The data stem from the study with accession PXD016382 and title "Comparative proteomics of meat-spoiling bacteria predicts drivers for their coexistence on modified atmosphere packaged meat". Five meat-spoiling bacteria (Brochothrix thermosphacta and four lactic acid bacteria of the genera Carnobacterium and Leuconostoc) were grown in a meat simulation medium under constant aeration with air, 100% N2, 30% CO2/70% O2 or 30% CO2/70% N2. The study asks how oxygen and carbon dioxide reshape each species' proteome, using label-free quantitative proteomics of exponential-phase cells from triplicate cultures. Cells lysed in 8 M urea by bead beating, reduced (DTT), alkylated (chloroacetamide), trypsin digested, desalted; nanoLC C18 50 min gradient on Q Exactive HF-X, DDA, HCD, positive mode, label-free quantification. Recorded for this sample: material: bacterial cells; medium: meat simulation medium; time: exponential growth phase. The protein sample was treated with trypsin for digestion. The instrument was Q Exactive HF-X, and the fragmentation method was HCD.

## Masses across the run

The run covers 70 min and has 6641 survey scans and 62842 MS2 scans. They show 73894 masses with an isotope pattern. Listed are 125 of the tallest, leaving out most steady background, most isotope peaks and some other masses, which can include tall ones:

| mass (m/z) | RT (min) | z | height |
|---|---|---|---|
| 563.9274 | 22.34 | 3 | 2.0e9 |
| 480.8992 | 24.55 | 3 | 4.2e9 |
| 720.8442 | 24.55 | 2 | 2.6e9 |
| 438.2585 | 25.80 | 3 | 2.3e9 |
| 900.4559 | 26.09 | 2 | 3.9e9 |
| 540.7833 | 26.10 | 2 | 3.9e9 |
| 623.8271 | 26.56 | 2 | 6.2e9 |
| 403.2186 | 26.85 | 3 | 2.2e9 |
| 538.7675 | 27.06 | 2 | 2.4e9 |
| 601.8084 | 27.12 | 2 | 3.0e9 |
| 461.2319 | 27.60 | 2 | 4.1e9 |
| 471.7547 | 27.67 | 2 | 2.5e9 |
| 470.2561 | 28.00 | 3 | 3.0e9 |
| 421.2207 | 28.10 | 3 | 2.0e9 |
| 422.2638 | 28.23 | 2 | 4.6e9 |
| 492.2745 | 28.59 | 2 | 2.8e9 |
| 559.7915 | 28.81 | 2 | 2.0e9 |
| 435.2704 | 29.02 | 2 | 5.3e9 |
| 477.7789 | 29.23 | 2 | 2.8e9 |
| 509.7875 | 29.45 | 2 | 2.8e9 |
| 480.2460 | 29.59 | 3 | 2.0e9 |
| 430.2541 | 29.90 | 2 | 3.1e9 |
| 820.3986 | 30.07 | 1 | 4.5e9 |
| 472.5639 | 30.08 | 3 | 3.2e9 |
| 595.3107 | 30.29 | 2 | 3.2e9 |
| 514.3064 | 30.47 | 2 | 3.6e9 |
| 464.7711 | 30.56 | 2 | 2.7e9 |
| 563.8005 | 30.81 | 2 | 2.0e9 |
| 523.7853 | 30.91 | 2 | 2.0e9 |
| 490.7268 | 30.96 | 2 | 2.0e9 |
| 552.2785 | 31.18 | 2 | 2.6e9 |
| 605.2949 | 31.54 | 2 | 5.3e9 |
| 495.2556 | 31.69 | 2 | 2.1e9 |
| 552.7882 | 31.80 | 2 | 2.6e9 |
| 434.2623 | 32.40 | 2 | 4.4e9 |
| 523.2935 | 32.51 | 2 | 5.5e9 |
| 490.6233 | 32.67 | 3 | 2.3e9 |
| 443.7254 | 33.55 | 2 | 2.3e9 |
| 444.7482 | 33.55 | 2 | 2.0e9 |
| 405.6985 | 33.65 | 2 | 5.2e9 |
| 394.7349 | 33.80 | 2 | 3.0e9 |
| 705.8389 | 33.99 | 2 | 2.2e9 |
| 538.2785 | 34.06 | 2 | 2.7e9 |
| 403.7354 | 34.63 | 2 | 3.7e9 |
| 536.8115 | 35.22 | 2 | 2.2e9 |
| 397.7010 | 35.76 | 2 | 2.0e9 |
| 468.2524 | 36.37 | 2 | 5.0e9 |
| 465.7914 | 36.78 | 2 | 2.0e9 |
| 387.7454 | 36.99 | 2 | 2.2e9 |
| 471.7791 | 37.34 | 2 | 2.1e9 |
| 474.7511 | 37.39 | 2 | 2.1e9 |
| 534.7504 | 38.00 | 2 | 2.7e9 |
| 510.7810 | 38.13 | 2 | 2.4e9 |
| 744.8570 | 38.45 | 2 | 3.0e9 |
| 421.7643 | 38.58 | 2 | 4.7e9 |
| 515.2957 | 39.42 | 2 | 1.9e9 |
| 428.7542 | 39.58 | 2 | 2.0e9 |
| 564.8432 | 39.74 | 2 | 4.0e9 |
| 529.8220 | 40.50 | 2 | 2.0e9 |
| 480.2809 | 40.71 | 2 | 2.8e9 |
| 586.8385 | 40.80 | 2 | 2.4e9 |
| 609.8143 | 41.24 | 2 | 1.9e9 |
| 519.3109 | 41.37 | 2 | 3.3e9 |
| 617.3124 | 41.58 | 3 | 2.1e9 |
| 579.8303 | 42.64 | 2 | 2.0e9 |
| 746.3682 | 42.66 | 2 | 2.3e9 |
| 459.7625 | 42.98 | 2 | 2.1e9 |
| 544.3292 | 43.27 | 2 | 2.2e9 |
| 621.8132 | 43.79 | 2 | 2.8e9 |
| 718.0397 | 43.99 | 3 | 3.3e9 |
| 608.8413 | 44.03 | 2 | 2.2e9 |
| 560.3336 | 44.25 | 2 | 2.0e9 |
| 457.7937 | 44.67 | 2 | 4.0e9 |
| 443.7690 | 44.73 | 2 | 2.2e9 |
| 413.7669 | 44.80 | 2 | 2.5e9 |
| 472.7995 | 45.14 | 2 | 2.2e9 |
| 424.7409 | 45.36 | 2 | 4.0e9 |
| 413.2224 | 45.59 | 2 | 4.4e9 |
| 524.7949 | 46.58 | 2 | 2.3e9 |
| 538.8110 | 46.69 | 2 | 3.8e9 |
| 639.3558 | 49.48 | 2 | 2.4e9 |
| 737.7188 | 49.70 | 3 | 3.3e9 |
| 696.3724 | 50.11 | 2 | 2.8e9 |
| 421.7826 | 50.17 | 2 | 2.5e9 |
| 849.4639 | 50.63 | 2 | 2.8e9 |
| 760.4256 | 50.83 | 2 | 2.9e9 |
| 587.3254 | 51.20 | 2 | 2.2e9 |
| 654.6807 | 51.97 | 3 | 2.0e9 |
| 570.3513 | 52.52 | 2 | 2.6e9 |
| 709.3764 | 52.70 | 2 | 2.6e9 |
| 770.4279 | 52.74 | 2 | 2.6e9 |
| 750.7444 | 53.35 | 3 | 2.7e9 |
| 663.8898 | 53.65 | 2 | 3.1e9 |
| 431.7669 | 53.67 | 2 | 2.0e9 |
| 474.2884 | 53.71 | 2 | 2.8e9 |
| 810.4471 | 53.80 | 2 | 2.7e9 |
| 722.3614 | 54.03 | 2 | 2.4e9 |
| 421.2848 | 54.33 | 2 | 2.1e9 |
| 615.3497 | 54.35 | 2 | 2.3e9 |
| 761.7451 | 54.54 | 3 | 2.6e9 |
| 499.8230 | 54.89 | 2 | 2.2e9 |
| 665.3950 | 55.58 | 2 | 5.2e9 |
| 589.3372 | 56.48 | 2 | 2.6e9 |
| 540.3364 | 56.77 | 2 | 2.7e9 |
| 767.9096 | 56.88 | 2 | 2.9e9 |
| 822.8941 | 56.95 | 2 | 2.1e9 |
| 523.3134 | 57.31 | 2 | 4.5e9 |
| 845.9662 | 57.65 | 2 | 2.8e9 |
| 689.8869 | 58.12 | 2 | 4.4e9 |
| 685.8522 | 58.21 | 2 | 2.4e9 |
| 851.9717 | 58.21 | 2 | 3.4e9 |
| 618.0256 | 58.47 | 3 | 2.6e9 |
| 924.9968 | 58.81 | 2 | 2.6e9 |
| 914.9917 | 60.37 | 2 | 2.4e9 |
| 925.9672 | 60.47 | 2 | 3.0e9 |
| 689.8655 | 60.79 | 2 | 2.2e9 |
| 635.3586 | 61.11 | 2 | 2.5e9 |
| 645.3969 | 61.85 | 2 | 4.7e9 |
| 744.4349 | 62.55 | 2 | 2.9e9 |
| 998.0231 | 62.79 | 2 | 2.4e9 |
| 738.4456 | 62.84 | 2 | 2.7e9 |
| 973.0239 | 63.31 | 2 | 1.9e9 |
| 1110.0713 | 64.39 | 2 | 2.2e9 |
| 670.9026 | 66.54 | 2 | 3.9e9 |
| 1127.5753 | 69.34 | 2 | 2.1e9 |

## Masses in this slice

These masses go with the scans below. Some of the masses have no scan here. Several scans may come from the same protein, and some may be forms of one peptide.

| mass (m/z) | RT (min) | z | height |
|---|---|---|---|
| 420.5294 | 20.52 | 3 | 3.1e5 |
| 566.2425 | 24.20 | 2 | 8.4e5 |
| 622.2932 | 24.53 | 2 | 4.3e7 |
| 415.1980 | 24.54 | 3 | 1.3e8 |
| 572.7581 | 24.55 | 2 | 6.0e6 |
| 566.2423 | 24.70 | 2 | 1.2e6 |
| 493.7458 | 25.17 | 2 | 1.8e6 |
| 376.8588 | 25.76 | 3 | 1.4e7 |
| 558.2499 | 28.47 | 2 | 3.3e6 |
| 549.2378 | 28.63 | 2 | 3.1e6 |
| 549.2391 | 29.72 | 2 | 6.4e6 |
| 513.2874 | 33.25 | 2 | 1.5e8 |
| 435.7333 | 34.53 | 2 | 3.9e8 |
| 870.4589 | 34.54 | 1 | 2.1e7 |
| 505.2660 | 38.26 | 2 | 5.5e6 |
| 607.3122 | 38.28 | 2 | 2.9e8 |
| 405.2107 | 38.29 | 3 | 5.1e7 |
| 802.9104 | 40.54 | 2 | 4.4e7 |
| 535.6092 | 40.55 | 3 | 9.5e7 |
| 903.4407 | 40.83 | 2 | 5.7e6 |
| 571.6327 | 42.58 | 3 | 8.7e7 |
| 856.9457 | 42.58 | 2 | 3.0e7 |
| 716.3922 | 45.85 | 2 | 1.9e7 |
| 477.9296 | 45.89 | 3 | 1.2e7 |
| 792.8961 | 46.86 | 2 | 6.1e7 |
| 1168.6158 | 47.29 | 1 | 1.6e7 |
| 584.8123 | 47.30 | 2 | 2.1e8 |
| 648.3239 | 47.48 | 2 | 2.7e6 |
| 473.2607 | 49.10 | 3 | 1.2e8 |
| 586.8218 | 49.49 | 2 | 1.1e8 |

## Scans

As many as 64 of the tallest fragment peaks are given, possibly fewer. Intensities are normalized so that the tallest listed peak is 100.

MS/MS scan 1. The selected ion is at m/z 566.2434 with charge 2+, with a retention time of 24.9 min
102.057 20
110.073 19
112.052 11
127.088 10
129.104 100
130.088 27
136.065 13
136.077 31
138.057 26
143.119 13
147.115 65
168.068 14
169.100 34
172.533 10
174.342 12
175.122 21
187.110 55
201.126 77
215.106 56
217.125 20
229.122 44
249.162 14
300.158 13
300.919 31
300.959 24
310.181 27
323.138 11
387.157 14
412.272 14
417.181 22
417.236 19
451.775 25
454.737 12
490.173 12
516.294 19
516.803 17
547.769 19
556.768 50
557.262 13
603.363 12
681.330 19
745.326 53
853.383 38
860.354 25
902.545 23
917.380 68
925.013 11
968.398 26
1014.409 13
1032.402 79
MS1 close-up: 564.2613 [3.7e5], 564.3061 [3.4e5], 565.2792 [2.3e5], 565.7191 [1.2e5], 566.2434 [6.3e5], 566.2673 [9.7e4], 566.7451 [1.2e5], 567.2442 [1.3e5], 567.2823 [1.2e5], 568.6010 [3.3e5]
Annotated peaks: 129.104: y1-H2O; 1032.402: y10; 917.380: y9; 147.115: y1; 215.106: b2; 187.110: a2; 745.326: y7; 853.383: y9-CH4SO; 136.077: imm(Y); 130.088: y1-NH3; 310.181: y2; 860.354: y8; 681.330: y7-CH4SO; 387.157: b4; 1014.409: y10-H2O
Peptide call: VDGDGGM[+15.9949]SSYK, confident, 99%
Protein: Lactonase family protein (RAK27_01420, A0AAW9JP01)

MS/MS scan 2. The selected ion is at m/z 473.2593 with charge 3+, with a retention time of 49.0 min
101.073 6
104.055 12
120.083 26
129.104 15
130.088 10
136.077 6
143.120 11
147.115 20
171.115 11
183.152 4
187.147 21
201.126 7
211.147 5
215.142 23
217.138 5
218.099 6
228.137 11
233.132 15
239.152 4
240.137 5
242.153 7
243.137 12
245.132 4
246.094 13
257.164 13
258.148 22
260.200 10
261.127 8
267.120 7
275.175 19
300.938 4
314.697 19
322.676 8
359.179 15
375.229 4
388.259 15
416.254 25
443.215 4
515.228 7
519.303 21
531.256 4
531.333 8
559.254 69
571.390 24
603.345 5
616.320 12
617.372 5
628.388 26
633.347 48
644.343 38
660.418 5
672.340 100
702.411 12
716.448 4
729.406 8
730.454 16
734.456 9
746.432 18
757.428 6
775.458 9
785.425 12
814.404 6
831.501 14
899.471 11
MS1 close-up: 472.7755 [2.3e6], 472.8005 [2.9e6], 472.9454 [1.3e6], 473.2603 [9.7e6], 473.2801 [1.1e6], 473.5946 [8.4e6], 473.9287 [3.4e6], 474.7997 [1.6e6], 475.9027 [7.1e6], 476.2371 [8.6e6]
Annotated peaks: 672.340: b6; 559.254: b5; 633.347: y5; 644.343: a6; 258.148: y2-NH3; 519.303: y4; 147.115: y1; 275.175: y2; 746.432: y6; 388.259: y3; 359.179: int LNM; 129.104: y1-H2O; 257.164: y2-H2O; 246.094: int NM; 785.425: b7; 616.320: y5-NH3; 104.055: imm(M); 143.120: int GL-CO; 228.137: int LN; 899.471: b8; 171.115: int GL; 130.088: y1-NH3; 729.406: y6-NH3; 242.153: int IQ; 218.099: int NM-CO; 757.428: a7; 101.073: imm(Q); 531.256: a5
Peptide call: DRETGLLNMIQK, confident, 99%
Protein: Lactonase family protein (RAK27_01420, A0AAW9JP01)

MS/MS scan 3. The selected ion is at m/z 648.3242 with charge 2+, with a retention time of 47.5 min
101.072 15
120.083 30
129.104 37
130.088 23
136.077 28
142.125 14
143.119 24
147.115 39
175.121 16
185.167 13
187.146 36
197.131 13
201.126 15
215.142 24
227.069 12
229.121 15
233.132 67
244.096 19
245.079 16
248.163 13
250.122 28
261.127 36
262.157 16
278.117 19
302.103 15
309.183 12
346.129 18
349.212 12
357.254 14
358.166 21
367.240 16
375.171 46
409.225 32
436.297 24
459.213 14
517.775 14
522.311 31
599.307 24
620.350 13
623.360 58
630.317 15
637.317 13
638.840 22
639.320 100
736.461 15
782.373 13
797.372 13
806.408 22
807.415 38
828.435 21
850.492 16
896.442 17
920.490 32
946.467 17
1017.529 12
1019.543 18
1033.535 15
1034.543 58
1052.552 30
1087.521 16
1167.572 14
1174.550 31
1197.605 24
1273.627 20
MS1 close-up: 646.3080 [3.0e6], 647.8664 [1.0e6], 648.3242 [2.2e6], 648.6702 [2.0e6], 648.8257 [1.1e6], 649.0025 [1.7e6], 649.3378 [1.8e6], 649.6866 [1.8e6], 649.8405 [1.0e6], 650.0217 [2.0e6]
Annotated peaks: 639.320: precursor-H2O++; 1034.543: y9-H2O; 623.360: y5; 409.225: y3; 522.311: y4; 120.083: imm(F); 1052.552: y9; 244.096: b2; 175.121: y1; 262.157: y2; 850.492: y7; 101.072: a1; 1167.572: y10; 517.775: y9-H2O++; 227.069: b2-NH3
Peptide call: QDSDNLTLFSR, confident, 99%
Protein: Lactonase family protein (RAK27_01420, A0AAW9JP01)

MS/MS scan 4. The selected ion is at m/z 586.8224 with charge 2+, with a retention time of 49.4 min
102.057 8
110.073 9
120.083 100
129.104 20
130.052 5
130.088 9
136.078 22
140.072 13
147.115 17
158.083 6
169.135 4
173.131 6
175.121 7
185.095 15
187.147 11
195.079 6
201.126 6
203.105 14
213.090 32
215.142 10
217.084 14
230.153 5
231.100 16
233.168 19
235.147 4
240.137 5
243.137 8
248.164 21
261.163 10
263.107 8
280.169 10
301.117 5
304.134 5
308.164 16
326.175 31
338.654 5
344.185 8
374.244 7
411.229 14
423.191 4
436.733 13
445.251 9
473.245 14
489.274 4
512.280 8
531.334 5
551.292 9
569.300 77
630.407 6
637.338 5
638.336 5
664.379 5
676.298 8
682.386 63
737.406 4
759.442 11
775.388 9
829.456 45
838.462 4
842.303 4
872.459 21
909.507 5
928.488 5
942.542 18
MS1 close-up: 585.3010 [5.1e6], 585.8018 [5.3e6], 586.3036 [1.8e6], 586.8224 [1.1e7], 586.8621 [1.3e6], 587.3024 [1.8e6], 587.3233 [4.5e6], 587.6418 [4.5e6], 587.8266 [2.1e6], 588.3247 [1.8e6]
Annotated peaks: 120.083: imm(F); 569.300: y5; 682.386: y6; 829.456: y7; 213.090: b2-H2O; 326.175: b3-H2O; 136.078: imm(Y); 248.164: y2; 129.104: y1-H2O; 233.168: int LF-CO; 942.542: y8; 147.115: y1; 231.100: b2; 411.229: y3; 473.245: b4-H2O; 203.105: a2; 187.147: int TL-CO; 261.163: int LF; 215.142: int TL; 551.292: y5-H2O; 130.088: y1-NH3; 512.280: y4; 344.185: b3; 102.057: a1; 230.153: y2-H2O; 664.379: y6-H2O; 423.191: int GTYT
Peptide call: ETLFLGTYTK, confident, 99%
Protein: Lactonase family protein (RAK27_01420, A0AAW9JP01)

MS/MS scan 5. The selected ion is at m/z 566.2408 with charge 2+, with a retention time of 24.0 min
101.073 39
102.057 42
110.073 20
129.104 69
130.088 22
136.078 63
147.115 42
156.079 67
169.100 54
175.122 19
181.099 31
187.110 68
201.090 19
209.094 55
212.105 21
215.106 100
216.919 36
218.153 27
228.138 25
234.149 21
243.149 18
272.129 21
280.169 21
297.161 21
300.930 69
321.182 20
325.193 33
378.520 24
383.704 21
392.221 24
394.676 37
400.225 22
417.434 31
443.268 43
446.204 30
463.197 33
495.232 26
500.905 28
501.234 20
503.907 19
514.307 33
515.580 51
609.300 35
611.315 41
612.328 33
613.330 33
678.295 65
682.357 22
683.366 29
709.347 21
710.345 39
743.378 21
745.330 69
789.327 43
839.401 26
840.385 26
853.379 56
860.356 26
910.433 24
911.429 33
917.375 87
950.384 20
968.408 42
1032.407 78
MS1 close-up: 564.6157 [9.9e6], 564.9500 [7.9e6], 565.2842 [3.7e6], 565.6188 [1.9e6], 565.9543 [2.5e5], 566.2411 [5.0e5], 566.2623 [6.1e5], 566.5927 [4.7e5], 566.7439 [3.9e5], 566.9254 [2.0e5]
The same precursor as scan 1. The peaks in common include scan 1's b2, y1, y7, y8, y9 and y10.
Annotated peaks: 215.106: b2; 917.375: y9; 1032.407: y10; 745.330: y7; 129.104: y1-H2O; 187.110: a2; 136.078: imm(Y); 853.379: y9-CH4SO; 968.408: y10-CH4SO; 147.115: y1; 860.356: y8; 130.088: y1-NH3; 272.129: b3
Peptide call: VDGDGGM[+15.9949]SSYK, confident, 98%
Protein: Lactonase family protein (RAK27_01420, A0AAW9JP01)

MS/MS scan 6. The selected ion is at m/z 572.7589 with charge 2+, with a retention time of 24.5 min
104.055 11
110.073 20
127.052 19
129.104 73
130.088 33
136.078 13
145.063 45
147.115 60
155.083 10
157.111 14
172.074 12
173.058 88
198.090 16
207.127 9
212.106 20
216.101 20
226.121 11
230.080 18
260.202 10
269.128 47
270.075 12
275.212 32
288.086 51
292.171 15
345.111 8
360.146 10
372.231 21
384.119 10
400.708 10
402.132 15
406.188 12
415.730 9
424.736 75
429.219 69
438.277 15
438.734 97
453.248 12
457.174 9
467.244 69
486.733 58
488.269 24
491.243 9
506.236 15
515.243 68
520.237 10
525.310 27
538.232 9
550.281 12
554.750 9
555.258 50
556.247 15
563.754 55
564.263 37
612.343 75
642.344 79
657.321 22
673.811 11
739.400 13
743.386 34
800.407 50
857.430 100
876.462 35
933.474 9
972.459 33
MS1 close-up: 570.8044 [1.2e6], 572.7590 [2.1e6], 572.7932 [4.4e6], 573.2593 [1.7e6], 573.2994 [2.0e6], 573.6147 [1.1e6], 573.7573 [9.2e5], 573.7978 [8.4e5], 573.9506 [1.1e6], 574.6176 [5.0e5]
Annotated peaks: 857.430: y8; 173.058: b2; 612.343: y5; 129.104: y1-H2O; 429.219: y8++; 515.243: y10++; 147.115: y1; 486.733: y9++; 563.754: precursor-H2O++; 288.086: b3; 800.407: y7; 145.063: a2; 743.386: y6; 130.088: y1-NH3; 972.459: y9; 275.212: y2; 525.310: y4; 230.080: int GDG; 506.236: y10-H2O++; 438.277: y3; 402.132: b5; 292.171: int YK; 136.078: imm(Y); 270.075: b3-H2O; 104.055: imm(M); 400.708: y7++; 384.119: b5-H2O; 345.111: b4
Peptide call: DGDGGMSSYKK, confident, 99%
Protein: Lactonase family protein (RAK27_01420, A0AAW9JP01)

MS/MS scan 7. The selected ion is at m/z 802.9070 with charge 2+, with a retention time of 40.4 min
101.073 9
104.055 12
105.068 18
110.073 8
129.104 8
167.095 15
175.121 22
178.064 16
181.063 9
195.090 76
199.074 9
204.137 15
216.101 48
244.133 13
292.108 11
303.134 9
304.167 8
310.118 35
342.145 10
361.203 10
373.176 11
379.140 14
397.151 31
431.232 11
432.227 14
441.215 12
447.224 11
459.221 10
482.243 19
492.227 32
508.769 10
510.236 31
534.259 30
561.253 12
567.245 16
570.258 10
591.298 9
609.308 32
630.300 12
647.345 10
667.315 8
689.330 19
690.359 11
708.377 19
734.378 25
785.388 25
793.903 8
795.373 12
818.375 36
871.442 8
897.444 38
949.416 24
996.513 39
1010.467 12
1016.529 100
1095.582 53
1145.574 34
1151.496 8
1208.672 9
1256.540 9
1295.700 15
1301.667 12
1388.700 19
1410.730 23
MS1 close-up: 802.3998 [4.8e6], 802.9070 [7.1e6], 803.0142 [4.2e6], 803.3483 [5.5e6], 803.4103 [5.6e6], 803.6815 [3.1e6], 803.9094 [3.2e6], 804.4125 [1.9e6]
Annotated peaks: 195.090: b2; 1095.582: y10; 996.513: y9; 897.444: y8; 310.118: b3; 609.308: b6; 492.227: b5-H2O; 397.151: b4; 510.236: b5; 534.259: y5; 734.378: y7; 1410.730: y13; 708.377: b7; 482.243: a5; 1295.700: y12; 204.137: y2; 167.095: a2; 379.140: b4-H2O; 292.108: b3-H2O; 447.224: y4; 647.345: y6; 1208.672: y11; 591.298: b6-H2O; 793.903: precursor-H2O++; 129.104: y1-H2O; 110.073: imm(H); 871.442: b8
Peptide call: GHDSIVVYSISNEGK, confident, 99%
Protein: Lactonase family protein (RAK27_01420, A0AAW9JP01)
Likely also present: IGETHEGASQMDWM[+15.9949]EQEQER (3+, m/z 803.01): 175.121: y1; 304.167: y2; 432.227: y3; 667.315: b6; 689.330: y5; 795.373: b8; 818.375: y6; 1010.467: b10; 1151.496: y8; 1256.540: b12

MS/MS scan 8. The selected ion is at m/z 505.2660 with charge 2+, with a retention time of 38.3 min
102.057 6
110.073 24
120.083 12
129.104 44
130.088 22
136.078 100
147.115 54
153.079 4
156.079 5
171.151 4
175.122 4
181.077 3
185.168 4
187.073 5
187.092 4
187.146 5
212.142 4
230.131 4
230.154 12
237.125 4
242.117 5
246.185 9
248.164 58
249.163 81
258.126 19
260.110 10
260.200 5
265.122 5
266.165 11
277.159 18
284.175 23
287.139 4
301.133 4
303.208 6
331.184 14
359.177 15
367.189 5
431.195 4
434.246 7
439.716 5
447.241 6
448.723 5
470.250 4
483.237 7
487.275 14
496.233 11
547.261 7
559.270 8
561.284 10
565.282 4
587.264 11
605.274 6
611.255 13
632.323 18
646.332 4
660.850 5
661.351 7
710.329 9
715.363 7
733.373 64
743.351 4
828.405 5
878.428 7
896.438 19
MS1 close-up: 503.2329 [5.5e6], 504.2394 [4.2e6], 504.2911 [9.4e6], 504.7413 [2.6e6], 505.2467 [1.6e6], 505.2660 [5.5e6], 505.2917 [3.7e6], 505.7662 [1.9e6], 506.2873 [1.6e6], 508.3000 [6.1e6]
Annotated peaks: 136.078: imm(Y); 249.163: a2; 733.373: y6; 147.115: y1; 129.104: y1-H2O; 110.073: imm(H); 284.175: y2; 130.088: y1-NH3; 896.438: y7; 277.159: b2; 632.323: y5; 266.165: y2-H2O; 561.284: y4; 878.428: y7-H2O; 715.363: y6-H2O; 447.241: y3; 448.723: y7++; 265.122: int YT; 439.716: y7-H2O++; 367.189: y6++; 237.125: int YT-CO; 287.139: int TAN; 301.133: int YH
Peptide call: LYTANYHK, confident, 99%
Protein: Lactonase family protein (RAK27_01420, A0AAW9JP01)

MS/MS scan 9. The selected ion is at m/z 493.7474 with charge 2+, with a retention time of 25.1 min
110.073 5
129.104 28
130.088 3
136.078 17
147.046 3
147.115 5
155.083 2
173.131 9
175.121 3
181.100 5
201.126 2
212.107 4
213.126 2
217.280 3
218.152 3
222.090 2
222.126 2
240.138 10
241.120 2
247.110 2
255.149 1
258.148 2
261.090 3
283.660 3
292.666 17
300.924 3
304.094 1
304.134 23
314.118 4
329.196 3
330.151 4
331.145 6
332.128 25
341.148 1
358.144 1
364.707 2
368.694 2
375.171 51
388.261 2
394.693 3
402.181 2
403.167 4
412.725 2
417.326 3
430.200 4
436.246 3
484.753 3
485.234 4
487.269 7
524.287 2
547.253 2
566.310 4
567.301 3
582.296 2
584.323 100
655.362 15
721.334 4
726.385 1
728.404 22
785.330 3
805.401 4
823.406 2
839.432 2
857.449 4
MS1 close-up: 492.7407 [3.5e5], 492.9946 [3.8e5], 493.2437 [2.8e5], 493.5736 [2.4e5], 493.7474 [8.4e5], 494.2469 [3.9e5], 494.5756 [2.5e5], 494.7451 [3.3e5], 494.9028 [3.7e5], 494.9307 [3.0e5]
Annotated peaks: 584.323: y6; 375.171: a4; 332.128: b3; 304.134: a3; 136.078: imm(Y); 292.666: y6++; 655.362: y7; 240.138: int AAP; 487.269: y5; 485.234: precursor-NH3++; 566.310: y6-H2O; 314.118: b3-H2O; 403.167: b4; 805.401: y9-H2O; 261.090: b2; 175.121: y1; 567.301: y6-NH3; 283.660: y6-H2O++; 329.196: y3; 155.083: int PG; 255.149: y2-NH3
Peptide call: YN[-17.0265]AAPGTGPR, leaning, 75%
Protein: Lactonase family protein (RAK27_01420, A0AAW9JP01), if the peptide is right

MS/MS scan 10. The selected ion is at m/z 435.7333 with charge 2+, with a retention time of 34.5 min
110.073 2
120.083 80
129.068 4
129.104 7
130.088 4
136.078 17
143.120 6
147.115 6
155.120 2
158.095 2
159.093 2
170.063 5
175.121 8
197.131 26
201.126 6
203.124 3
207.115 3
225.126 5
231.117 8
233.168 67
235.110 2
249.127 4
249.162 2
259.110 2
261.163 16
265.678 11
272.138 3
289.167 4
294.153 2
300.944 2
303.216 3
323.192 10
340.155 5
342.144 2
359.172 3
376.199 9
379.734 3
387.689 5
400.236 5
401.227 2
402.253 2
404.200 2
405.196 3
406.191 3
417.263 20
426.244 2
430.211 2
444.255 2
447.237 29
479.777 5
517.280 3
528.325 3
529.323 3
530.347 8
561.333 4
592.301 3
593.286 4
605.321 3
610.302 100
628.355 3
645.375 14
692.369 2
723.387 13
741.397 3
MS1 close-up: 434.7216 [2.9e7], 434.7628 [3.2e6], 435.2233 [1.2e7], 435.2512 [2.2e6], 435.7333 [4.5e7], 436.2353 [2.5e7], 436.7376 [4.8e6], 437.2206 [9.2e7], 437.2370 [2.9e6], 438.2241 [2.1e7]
Annotated peaks: 610.302: y5; 120.083: imm(F); 233.168: a2; 447.237: y4; 136.078: imm(Y); 261.163: b2; 723.387: y6; 376.199: y3; 175.121: y1; 289.167: y2; 272.138: y2-NH3; 359.172: y3-NH3; 207.115: int YA-CO; 430.211: y4-NH3; 235.110: int YA; 158.095: y1-NH3
Peptide call: FLYASNR, confident, 99%
Protein: Lactonase family protein (RAK27_01420, A0AAW9JP01)

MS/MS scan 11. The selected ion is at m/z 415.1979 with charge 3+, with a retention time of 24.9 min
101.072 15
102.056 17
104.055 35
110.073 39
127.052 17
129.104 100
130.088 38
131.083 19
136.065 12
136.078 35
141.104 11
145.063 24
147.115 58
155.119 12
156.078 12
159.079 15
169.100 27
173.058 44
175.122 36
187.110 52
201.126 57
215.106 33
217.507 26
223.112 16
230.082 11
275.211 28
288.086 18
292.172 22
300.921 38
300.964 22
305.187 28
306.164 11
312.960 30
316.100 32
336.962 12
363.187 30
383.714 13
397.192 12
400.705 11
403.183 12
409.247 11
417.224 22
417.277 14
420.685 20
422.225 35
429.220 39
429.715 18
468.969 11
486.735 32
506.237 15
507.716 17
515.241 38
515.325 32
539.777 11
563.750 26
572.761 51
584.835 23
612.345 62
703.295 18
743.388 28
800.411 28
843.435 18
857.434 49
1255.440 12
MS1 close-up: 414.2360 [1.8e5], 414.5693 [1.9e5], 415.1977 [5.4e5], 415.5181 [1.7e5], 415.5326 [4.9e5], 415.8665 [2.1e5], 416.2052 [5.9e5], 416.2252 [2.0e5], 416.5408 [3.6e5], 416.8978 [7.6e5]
Compared with scan 6, this peptide measures about 99.07 Da heavier. The two peak together, so the shorter may have broken off the longer in the ion source. Shared peaks include that scan's y5, y6, y7, y7++, y8, y8++, y9++ and y10++.
Annotated peaks: 129.104: y1-H2O; 612.345: y5; 147.115: y1; 187.110: a2; 572.761: y11++; 857.434: y8; 173.058: int DG; 429.220: y8++; 130.088: y1-NH3; 515.241: y10++; 104.055: imm(M); 136.078: imm(Y); 215.106: b2; 486.735: y9++; 363.187: y6-H2O++; 800.411: y7; 275.211: y2; 743.388: y6; 563.750: y11-H2O++; 145.063: int DG-CO; 292.172: int YK; 288.086: int DGD; 506.237: y10-H2O++; 400.705: y7++; 230.082: int GDG
Peptide call: VDGDGGMSSYKK, confident, 99%
Protein: Lactonase family protein (RAK27_01420, A0AAW9JP01)

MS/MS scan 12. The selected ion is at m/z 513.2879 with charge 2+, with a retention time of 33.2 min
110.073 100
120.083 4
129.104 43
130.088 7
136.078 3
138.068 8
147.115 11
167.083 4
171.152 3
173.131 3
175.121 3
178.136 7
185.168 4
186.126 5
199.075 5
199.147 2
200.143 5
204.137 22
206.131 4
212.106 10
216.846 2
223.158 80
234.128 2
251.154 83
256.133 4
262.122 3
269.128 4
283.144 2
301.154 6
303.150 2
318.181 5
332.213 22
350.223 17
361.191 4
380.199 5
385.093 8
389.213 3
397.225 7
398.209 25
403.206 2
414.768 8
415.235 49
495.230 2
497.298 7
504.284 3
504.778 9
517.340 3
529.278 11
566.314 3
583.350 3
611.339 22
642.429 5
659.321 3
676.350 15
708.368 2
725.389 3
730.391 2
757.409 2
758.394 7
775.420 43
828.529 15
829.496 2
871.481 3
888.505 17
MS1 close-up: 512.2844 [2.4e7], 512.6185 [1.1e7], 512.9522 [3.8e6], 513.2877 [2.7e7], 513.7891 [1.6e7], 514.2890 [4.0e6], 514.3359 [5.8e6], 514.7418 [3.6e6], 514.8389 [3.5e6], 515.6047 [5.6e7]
Annotated peaks: 110.073: imm(H); 251.154: b2; 223.158: a2; 415.235: y4; 129.104: y1-H2O; 775.420: y7; 398.209: y4-NH3; 332.213: b3-H2O; 204.137: y2; 611.339: b5; 888.505: y8; 350.223: b3; 676.350: y6; 529.278: y5; 147.115: y1; 212.106: int NP; 504.778: precursor-NH3++; 497.298: b4; 758.394: y7-NH3; 397.225: y4-H2O; 130.088: y1-NH3; 301.154: y3-NH3; 318.181: y3; 186.126: y2-H2O; 120.083: imm(F); 269.128: int PNG; 361.191: int VFN; 659.321: y6-NH3; 262.122: int FN; 504.284: precursor-H2O++; 871.481: y8-NH3; 234.128: int FN-CO; 403.206: b7-NH3++
Peptide call: HLVFNPNGK, confident, 99%
Protein: Lactonase family protein (RAK27_01420, A0AAW9JP01)

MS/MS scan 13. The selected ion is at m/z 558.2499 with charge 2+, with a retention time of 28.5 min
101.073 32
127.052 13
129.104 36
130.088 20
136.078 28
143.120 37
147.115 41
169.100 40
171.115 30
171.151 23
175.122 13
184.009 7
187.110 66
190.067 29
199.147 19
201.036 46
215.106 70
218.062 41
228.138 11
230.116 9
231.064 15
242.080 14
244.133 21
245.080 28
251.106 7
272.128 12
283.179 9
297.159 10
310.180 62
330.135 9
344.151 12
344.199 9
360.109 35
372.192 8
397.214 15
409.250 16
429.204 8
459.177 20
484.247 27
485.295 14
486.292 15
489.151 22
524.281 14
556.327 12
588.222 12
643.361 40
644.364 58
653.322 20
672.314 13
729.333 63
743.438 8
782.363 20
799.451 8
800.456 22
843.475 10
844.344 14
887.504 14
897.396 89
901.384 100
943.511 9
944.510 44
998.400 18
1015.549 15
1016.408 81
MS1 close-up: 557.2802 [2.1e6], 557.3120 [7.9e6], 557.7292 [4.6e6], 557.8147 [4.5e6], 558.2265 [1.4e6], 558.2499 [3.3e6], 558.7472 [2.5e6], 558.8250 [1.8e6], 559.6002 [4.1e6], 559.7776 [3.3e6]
Relative to scan 5, this peptide measures about 15.98 Da lighter. The peaks in common include scan 5's b2, b3 and y1. Shifted by that mass: that scan's y7 to 729.333, y9 to 901.384, y10 to 1016.408.
Annotated peaks: 901.384: y9; 1016.408: y10; 215.106: b2; 187.110: a2; 729.333: y7; 310.180: y2; 147.115: y1; 129.104: y1-H2O; 136.078: imm(Y); 484.247: y4; 244.133: a3; 130.088: y1-NH3; 998.400: y10-H2O; 397.214: y3; 672.314: y6; 272.128: b3
Peptide call: VDGDGGMSSYK, fairly confident, 90%
Protein: Lactonase family protein (RAK27_01420, A0AAW9JP01)

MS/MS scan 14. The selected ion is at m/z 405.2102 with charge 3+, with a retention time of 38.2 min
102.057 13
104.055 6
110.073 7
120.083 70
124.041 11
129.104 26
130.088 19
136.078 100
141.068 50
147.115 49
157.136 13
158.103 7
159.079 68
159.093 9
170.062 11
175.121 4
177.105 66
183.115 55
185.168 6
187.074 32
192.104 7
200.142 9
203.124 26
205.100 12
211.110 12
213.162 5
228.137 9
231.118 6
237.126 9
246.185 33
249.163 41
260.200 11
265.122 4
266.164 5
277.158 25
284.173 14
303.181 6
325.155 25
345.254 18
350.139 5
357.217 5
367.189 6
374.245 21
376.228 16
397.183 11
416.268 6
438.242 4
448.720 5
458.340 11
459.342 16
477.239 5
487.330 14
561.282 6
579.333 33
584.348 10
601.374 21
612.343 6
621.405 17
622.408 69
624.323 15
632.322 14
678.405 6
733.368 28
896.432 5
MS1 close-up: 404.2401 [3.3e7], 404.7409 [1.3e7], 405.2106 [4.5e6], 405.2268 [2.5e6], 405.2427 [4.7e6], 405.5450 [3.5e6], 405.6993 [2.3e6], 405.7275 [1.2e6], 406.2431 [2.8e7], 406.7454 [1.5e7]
Compared with scan 8, the neutral mass is about 204.09 Da heavier. Recurring here: that scan's y1, y2, y4, y5, y6, y6++, y7 and y7++.
Annotated peaks: 136.078: imm(Y); 120.083: imm(F); 177.105: a2; 147.115: y1; 733.368: y6; 129.104: y1-H2O; 130.088: y1-NH3; 632.322: y5; 284.173: y2; 205.100: b2; 110.073: imm(H); 367.189: y6++; 561.282: y4; 896.432: y7; 266.164: y2-H2O; 448.720: y7++
Peptide call: GFLYTANYHK, confident, 99%
Protein: Lactonase family protein (RAK27_01420, A0AAW9JP01)

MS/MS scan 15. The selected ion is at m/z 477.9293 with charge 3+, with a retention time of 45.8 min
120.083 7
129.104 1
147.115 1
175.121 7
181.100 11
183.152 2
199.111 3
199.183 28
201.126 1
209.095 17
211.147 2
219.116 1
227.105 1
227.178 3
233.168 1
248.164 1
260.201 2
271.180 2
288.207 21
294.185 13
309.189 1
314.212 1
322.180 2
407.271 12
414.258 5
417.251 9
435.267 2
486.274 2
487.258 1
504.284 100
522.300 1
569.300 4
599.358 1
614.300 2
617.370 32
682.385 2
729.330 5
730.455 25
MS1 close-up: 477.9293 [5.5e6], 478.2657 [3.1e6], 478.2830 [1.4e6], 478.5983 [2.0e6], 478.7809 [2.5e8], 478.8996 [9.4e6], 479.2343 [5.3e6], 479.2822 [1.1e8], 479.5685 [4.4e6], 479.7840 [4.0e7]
Relative to scan 4, this peptide measures about 259.14 Da heavier. Recurring here: scan 4's y1, y2, y5 and y6.
Annotated peaks: 120.083: imm(F); 569.300: y5; 682.385: y6; 147.115: y1; 522.300: y9++; 129.104: y1-H2O; 248.164: y2
Peptide call: MKETLFLGTYTK, fairly confident, 90%
Protein: Lactonase family protein (RAK27_01420, A0AAW9JP01)
Likely also present: EPLISELR (2+, m/z 478.78): 175.121: y1; 227.105: b2; 288.207: y2; 417.251: y3; 504.284: y4; 617.370: y5; 730.455: y6

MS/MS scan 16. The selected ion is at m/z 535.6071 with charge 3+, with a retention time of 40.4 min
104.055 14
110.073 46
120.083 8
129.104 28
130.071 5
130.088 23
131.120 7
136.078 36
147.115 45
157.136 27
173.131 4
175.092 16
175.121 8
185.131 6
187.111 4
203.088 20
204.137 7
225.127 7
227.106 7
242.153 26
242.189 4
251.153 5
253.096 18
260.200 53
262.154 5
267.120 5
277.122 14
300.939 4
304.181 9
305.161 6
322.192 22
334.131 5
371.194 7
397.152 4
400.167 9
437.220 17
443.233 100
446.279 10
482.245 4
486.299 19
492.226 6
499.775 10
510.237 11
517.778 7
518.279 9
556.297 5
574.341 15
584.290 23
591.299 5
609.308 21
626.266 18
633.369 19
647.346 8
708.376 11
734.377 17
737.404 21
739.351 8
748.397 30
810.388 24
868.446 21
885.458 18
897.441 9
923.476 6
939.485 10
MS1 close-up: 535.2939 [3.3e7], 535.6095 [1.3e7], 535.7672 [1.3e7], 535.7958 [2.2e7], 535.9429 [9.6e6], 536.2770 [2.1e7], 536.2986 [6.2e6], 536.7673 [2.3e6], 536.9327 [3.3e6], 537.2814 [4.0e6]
The same neutral mass as scan 7, in a different charge state and at about the same time. Shared peaks include that scan's b4, b5, b6, b7, y2, y6, y7 and y8.
Annotated peaks: 110.073: imm(H); 147.115: y1; 136.078: imm(Y); 129.104: y1-H2O; 130.088: y1-NH3; 609.308: b6; 734.377: y7; 708.376: b7; 510.237: b5; 897.441: y8; 647.346: y6; 204.137: y2; 492.226: b5-H2O; 591.299: b6-H2O; 187.111: y2-NH3; 397.152: b4; 482.245: a5
Peptide call: GHDSIVVYSISNEGK, confident, 99%
Protein: Lactonase family protein (RAK27_01420, A0AAW9JP01)
Likely also present: ALHDFPEIK (2+, m/z 535.30): 185.131: b2; 260.200: y2; 322.192: b3; 437.220: b4; 486.299: y4; 584.290: b5; 633.369: y5; 748.397: y6; 810.388: b7; 885.458: y7; 923.476: b8

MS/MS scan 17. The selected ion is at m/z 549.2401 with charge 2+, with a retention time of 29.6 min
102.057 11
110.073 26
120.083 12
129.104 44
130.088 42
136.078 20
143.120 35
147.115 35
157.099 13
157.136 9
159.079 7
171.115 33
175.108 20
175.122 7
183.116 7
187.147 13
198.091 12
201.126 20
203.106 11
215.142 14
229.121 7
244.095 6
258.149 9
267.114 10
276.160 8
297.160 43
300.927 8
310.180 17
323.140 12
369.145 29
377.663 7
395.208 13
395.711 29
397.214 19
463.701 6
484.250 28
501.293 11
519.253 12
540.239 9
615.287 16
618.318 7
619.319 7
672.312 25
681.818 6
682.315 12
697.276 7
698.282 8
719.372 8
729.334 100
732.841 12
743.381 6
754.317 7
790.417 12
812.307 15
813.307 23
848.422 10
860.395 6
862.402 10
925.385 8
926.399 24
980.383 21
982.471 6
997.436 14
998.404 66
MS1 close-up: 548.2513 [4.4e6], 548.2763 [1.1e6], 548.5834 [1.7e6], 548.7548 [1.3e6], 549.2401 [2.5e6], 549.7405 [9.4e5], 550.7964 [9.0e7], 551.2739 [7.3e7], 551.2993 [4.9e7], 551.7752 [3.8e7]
Annotated peaks: 729.334: y7; 998.404: y10; 129.104: y1-H2O; 130.088: y1-NH3; 147.115: y1; 369.145: b4; 484.250: y4; 672.312: y6; 980.383: y10-H2O; 136.078: imm(Y); 397.214: y3; 310.180: y2; 615.287: y5; 540.239: precursor-H2O++
Peptide call: VD[-18.0106]GDGGMSSYK, tentative, 45% or VDGD[-18.0106]GGMSSYK, tentative, 45%
The fragments leave the site open.
Protein: Lactonase family protein (RAK27_01420, A0AAW9JP01)

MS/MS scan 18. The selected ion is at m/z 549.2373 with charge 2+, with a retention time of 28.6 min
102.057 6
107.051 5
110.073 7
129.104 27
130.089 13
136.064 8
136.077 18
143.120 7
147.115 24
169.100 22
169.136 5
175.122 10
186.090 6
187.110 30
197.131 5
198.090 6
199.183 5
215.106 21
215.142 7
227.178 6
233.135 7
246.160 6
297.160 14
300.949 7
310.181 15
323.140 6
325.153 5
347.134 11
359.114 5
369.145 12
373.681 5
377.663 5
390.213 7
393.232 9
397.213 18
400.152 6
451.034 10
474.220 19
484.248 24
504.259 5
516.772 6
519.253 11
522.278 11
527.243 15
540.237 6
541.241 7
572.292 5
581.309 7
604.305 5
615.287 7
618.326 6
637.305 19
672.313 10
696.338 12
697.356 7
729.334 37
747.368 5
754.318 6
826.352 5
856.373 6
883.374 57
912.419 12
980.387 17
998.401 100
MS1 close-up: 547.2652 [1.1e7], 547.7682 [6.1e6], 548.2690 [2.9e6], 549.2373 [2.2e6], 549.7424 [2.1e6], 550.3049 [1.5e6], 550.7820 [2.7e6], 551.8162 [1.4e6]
Compared with scan 13, this peptide measures about 18.03 Da lighter. Recurring here: that scan's b2, y1, y2, y3, y4, y6 and y7. Moved by the same mass: that scan's y9 to 883.374, y10 to 998.401.
Annotated peaks: 998.401: y10; 883.374: y9; 729.334: y7; 187.110: a2; 129.104: y1-H2O; 147.115: y1; 484.248: y4; 215.106: b2; 397.213: y3; 136.077: imm(Y); 980.387: y10-H2O; 310.181: y2; 130.089: y1-NH3; 369.145: b4; 672.313: y6; 615.287: y5; 540.237: precursor-H2O++; 826.352: y8
Peptide call: VDGD[-18.0106]GGMSSYK, fairly confident, 90%
Protein: Lactonase family protein (RAK27_01420, A0AAW9JP01)

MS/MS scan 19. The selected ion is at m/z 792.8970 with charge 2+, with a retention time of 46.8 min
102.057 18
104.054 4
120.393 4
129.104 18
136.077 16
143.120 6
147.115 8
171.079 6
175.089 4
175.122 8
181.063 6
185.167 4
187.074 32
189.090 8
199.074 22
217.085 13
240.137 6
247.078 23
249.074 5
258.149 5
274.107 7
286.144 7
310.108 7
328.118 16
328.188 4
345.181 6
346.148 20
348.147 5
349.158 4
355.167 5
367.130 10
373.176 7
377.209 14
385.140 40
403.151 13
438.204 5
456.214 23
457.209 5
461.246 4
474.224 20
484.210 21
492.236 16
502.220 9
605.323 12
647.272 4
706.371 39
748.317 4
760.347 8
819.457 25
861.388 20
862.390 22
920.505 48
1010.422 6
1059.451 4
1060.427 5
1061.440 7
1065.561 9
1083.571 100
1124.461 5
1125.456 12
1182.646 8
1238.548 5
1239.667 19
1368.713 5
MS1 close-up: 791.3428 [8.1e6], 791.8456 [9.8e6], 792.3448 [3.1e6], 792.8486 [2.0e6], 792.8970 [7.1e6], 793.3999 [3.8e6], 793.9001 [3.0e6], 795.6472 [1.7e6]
Annotated peaks: 1083.571: y9; 920.505: y8; 385.140: b4-H2O; 706.371: y6; 187.074: int EG; 819.457: y7; 199.074: b2-H2O; 484.210: b5-H2O; 474.224: y4-H2O; 1239.667: y11; 102.057: a1; 129.104: y1-H2O; 492.236: y4; 328.118: b3-H2O; 136.077: imm(Y); 377.209: y3; 217.085: b2; 403.151: b4; 605.323: y5; 1065.561: y9-H2O; 502.220: b5; 189.090: a2; 1182.646: y10; 147.115: y1; 286.144: int EGV; 373.176: int SEGV; 274.107: int SEG; 1368.713: y12; 258.149: y2-H2O; 647.272: b6-H2O
Peptide call: ESEGVYTITLDTEK, confident, 99%
Protein: Lactonase family protein (RAK27_01420, A0AAW9JP01)

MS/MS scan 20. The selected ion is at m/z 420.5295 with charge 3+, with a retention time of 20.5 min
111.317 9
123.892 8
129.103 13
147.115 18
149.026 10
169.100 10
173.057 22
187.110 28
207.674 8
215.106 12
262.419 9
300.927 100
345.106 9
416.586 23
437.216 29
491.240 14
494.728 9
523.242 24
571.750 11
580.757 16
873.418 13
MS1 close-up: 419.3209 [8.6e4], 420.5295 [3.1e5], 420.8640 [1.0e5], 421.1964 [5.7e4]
Against scan 11, this peptide measures about 15.99 Da heavier. Shared peaks include scan 11's b2 and y1. Shifted by that mass, divided by the ion's charge: that scan's y8 to 873.418, y8++ to 437.216, y9++ to 494.728, y10++ to 523.242, y11++ to 580.757.
Annotated peaks: 437.216: y8++; 187.110: a2; 523.242: y10++; 173.057: int DG; 147.115: y1; 580.757: y11++; 491.240: y10-CH4SO++; 873.418: y8; 129.103: y1-H2O; 215.106: b2; 571.750: y11-H2O++; 345.106: int DGDG; 494.728: y9++
Peptide call: VDGDGGM[+15.9949]SSYKK, fairly confident, 90%
Protein: Lactonase family protein (RAK27_01420, A0AAW9JP01)

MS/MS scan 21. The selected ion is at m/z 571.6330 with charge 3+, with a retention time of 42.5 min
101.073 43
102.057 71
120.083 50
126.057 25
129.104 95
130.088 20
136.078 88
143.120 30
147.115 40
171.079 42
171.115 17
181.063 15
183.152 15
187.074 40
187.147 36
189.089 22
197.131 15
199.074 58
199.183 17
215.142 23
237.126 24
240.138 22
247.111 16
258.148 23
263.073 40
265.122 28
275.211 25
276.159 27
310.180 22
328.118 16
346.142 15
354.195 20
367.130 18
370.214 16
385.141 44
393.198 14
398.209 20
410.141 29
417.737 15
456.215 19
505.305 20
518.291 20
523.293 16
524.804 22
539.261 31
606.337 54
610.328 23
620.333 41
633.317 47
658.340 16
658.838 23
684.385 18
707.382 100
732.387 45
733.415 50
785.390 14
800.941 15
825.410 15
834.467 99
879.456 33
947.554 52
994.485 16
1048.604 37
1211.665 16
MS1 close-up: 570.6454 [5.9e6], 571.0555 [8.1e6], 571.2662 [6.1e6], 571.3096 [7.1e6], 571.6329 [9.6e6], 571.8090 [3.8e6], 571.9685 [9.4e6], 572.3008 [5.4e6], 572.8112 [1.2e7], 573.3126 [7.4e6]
Compared with scan 19, this peptide measures about 128.10 Da heavier. Recurring here: that scan's y1. Shifted by that mass: that scan's y3 to 505.305 (y4 here), y4 to 620.333 (y5 here), y5 to 733.415 (y6 here), y6 to 834.467 (y7 here), y7 to 947.554 (y8 here).
Annotated peaks: 834.467: y7; 129.104: y1-H2O; 136.078: imm(Y); 102.057: a1; 199.074: b2-H2O; 606.337: y10++; 947.554: y8; 733.415: y6; 385.141: b4-H2O; 620.333: y5; 147.115: y1; 1048.604: y9; 275.211: y2; 189.089: a2; 524.804: y9++; 505.305: y4; 130.088: y1-NH3; 684.385: y12++; 1211.665: y10; 328.118: b3-H2O; 417.737: y7++
Peptide call: ESEGVYTITLDTEKK, confident, 99%
Protein: Lactonase family protein (RAK27_01420, A0AAW9JP01)
Likely also present: M[+15.9949]DFVDIEEK (2+, m/z 571.27): 263.073: b2; 276.159: y2; 410.141: b3; 518.291: y4; 633.317: y5; 732.387: y6; 879.456: y7; 994.485: y8

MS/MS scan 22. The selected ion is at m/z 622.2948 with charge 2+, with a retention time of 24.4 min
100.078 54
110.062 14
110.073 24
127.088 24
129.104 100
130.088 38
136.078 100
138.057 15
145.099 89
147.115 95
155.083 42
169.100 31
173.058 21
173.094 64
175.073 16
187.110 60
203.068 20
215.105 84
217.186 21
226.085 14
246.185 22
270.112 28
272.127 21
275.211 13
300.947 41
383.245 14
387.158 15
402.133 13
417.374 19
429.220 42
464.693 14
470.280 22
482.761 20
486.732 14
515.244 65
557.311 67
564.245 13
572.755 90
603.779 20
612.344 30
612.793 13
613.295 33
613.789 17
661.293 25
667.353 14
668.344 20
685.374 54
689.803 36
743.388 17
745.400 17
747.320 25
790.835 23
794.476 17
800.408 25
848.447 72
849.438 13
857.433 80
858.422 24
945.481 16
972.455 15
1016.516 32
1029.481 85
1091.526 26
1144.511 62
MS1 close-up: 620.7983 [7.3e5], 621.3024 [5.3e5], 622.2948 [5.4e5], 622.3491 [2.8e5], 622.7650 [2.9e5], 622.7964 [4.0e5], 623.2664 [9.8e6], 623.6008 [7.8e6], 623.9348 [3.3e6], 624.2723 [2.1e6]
Same neutral mass as scan 11, in a different charge state and at about the same time. Shared peaks include that scan's y5, y6, y7, y8, y8++, y9++, y10++ and y11++.
Annotated peaks: 136.078: imm(Y); 129.104: y1-H2O; 147.115: y1; 572.755: y11++; 1029.481: y10; 215.105: b2; 857.433: y8; 515.244: y10++; 1144.511: y11; 187.110: a2; 429.220: y8++; 130.088: y1-NH3; 613.295: precursor-H2O++; 612.344: y5; 800.408: y7; 173.058: int DG; 272.127: b3; 743.388: y6; 613.789: precursor-NH3++; 175.073: int SS; 972.455: y9; 387.158: b4; 486.732: y9++; 564.245: y11-NH3++; 275.211: y2
Peptide call: VDGDGGMSSYKK, confident, 99%
Protein: Lactonase family protein (RAK27_01420, A0AAW9JP01)

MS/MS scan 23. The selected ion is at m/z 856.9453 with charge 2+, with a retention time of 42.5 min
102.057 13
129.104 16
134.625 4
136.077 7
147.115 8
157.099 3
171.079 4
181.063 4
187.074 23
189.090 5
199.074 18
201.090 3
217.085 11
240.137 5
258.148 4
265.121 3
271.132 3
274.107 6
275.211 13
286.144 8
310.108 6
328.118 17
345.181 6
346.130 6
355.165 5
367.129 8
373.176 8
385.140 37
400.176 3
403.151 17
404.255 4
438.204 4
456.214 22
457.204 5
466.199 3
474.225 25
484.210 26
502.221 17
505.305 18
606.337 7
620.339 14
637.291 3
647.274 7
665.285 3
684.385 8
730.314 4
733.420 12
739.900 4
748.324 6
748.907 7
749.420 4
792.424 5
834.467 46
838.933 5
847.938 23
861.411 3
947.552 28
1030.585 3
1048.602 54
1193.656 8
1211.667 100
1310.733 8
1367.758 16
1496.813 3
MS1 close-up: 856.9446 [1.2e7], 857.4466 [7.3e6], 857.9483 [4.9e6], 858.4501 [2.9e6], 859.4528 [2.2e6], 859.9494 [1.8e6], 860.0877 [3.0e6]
Same neutral mass as scan 21, in a different charge state and at about the same time. Shared peaks include scan 21's y5, y6, y7, y8, y9, y10, y10++ and y12++.
Annotated peaks: 1211.667: y10; 1048.602: y9; 834.467: y7; 385.140: b4-H2O; 947.552: y8; 484.210: b5-H2O; 474.225: a5; 187.074: int EG; 847.938: precursor-H2O++; 505.305: y4; 199.074: b2-H2O; 328.118: b3-H2O; 403.151: b4; 502.221: b5; 129.104: y1-H2O; 1367.758: y12; 620.339: y5; 102.057: a1; 275.211: y2; 733.420: y6; 217.085: b2; 286.144: int EGV; 1193.656: y10-H2O; 147.115: y1; 684.385: y12++; 373.176: int SEGV; 1310.733: y11; 606.337: y10++; 136.077: imm(Y); 748.907: y13++; 647.274: b6-H2O; 748.324: b7-H2O; 274.107: int SEG; 346.130: b3; 240.137: int EK-H2O; 189.090: a2; 792.424: y14++; 404.255: y3; 258.148: int EK; 739.900: y13-H2O++; 265.121: int YT; 861.411: b8-H2O; 1496.813: y13; 1030.585: y9-H2O; 157.099: int GV; 665.285: b6; 637.291: a6
Peptide call: ESEGVYTITLDTEKK, confident, 99%
Protein: Lactonase family protein (RAK27_01420, A0AAW9JP01)

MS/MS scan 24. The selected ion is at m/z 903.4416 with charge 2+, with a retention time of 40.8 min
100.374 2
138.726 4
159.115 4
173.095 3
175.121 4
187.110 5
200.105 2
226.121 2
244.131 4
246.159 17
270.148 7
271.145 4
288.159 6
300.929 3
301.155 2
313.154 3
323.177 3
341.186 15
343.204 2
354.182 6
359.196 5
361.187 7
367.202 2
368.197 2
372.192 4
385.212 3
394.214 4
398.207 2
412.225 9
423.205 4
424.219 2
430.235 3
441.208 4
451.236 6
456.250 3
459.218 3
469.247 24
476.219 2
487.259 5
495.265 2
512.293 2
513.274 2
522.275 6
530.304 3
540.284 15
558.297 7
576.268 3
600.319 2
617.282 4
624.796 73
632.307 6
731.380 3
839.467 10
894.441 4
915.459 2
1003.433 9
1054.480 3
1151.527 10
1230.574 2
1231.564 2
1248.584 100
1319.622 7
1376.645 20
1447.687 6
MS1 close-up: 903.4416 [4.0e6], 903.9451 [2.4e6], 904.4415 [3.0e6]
Annotated peaks: 1248.584: y11; 624.796: y11++; 469.247: b6-H2O; 1376.645: y13; 246.159: y2; 540.284: b7-H2O; 341.186: b4-H2O; 1151.527: y10; 412.225: b5-H2O; 270.148: b3-H2O; 558.297: b7; 1319.622: y12; 361.187: y3; 632.307: y6; 288.159: b3; 1447.687: y14; 187.110: b2; 487.259: b6; 359.196: b4; 159.115: a2; 175.121: y1; 271.145: int AAGA; 894.441: y8; 244.131: int TAA; 617.282: int PPC[+57.0215]YV; 576.268: y10++; 530.304: a7; 430.235: b5; 731.380: y7; 173.095: int TA; 1054.480: y9; 323.177: int GAPP; 301.155: int TAAG; 476.219: y4; 200.105: int AAG; 343.204: int VTAA; 1231.564: y11-NH3; 1230.574: y11-H2O; 226.121: int GAP
Peptide call: SVTAAGAPPC[+57.0215]YVGVDDAR, confident, 99%
Protein: Lactonase family protein (RAK27_01420, A0AAW9JP01)

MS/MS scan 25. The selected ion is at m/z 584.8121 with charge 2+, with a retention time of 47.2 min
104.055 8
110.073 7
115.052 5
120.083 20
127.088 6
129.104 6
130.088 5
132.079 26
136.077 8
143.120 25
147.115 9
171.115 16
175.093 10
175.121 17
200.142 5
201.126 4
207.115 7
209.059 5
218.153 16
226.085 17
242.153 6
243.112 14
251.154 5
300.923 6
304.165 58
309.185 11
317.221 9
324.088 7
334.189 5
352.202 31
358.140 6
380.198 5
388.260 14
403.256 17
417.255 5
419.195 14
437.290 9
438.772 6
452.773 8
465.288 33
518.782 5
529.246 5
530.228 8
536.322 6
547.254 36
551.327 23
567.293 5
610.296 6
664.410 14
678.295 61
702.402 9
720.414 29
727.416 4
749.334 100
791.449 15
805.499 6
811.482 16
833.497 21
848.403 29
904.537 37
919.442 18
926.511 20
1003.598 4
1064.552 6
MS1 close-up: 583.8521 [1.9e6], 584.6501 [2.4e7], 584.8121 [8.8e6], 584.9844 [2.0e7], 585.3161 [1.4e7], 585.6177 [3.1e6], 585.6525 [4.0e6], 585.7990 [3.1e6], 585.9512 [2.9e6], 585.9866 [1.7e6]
Annotated peaks: 551.327: y5; 926.511: y8; 120.083: imm(F); 226.085: b2-NH3; 218.153: y2; 811.482: y7; 243.112: b2; 664.410: y6; 388.260: y4; 147.115: y1; 317.221: y3; 136.077: imm(Y); 242.153: int AVA; 129.104: y1-H2O; 358.140: b3; 200.142: y2-H2O; 130.088: y1-NH3; 518.782: y9-H2O++; 201.126: y2-NH3
Peptide call: NQDFLYAVAK, confident, 99%
Protein: Lactonase family protein (RAK27_01420, A0AAW9JP01)

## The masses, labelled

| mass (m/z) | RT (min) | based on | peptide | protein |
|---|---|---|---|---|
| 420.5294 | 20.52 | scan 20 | VDGDGGM[+15.9949]SSYKK | Lactonase family protein (A0AAW9JP01) |
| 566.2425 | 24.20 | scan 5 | VDGDGGM[+15.9949]SSYK | Lactonase family protein (A0AAW9JP01) |
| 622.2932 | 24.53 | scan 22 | VDGDGGMSSYKK | Lactonase family protein (A0AAW9JP01) |
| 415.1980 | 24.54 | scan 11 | VDGDGGMSSYKK | Lactonase family protein (A0AAW9JP01) |
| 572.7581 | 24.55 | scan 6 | DGDGGMSSYKK | Lactonase family protein (A0AAW9JP01) |
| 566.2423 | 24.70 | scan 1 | VDGDGGM[+15.9949]SSYK | Lactonase family protein (A0AAW9JP01) |
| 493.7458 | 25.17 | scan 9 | YN[-17.0265]AAPGTGPR (uncertain) | Lactonase family protein (A0AAW9JP01), if the peptide is right |
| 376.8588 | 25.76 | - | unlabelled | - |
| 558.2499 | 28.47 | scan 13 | VDGDGGMSSYK | Lactonase family protein (A0AAW9JP01) |
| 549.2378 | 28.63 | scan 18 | VDGD[-18.0106]GGMSSYK | Lactonase family protein (A0AAW9JP01) |
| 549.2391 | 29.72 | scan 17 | VD[-18.0106]GDGGMSSYK (site uncertain) | Lactonase family protein (A0AAW9JP01) |
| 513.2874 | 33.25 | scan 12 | HLVFNPNGK | Lactonase family protein (A0AAW9JP01) |
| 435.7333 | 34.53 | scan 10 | FLYASNR | Lactonase family protein (A0AAW9JP01) |
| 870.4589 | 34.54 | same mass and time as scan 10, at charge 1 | FLYASNR | Lactonase family protein (A0AAW9JP01) |
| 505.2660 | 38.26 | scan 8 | LYTANYHK | Lactonase family protein (A0AAW9JP01) |
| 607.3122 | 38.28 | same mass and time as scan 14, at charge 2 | GFLYTANYHK | Lactonase family protein (A0AAW9JP01) |
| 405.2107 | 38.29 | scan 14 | GFLYTANYHK | Lactonase family protein (A0AAW9JP01) |
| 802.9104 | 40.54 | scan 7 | GHDSIVVYSISNEGK | Lactonase family protein (A0AAW9JP01) |
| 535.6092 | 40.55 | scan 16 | GHDSIVVYSISNEGK | Lactonase family protein (A0AAW9JP01) |
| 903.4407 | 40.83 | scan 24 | SVTAAGAPPC[+57.0215]YVGVDDAR | Lactonase family protein (A0AAW9JP01) |
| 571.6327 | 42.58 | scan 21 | ESEGVYTITLDTEKK | Lactonase family protein (A0AAW9JP01) |
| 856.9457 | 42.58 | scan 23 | ESEGVYTITLDTEKK | Lactonase family protein (A0AAW9JP01) |
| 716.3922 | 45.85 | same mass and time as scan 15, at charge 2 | MKETLFLGTYTK | Lactonase family protein (A0AAW9JP01) |
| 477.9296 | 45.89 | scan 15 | MKETLFLGTYTK | Lactonase family protein (A0AAW9JP01) |
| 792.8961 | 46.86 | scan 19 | ESEGVYTITLDTEK | Lactonase family protein (A0AAW9JP01) |
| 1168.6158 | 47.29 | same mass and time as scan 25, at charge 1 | NQDFLYAVAK | Lactonase family protein (A0AAW9JP01) |
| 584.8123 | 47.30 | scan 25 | NQDFLYAVAK | Lactonase family protein (A0AAW9JP01) |
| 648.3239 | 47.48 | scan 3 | QDSDNLTLFSR | Lactonase family protein (A0AAW9JP01) |
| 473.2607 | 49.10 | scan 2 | DRETGLLNMIQK | Lactonase family protein (A0AAW9JP01) |
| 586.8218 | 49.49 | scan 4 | ETLFLGTYTK | Lactonase family protein (A0AAW9JP01) |

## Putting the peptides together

- Scans 1, 2, 3, 4, 5, 6, 7, 8, 10, 11, 12, 13, 14, 15, 16, 17, 18, 19, 20, 21, 22, 23, 24 and 25: 16 peptides of Lactonase family protein (RAK27_01420, A0AAW9JP01). These scans cover residues 1-12, 14-28, 50-71, 82-109, 194-202, 256-277 and 309-331 of its 343 residues. Scan 9 may belong here too.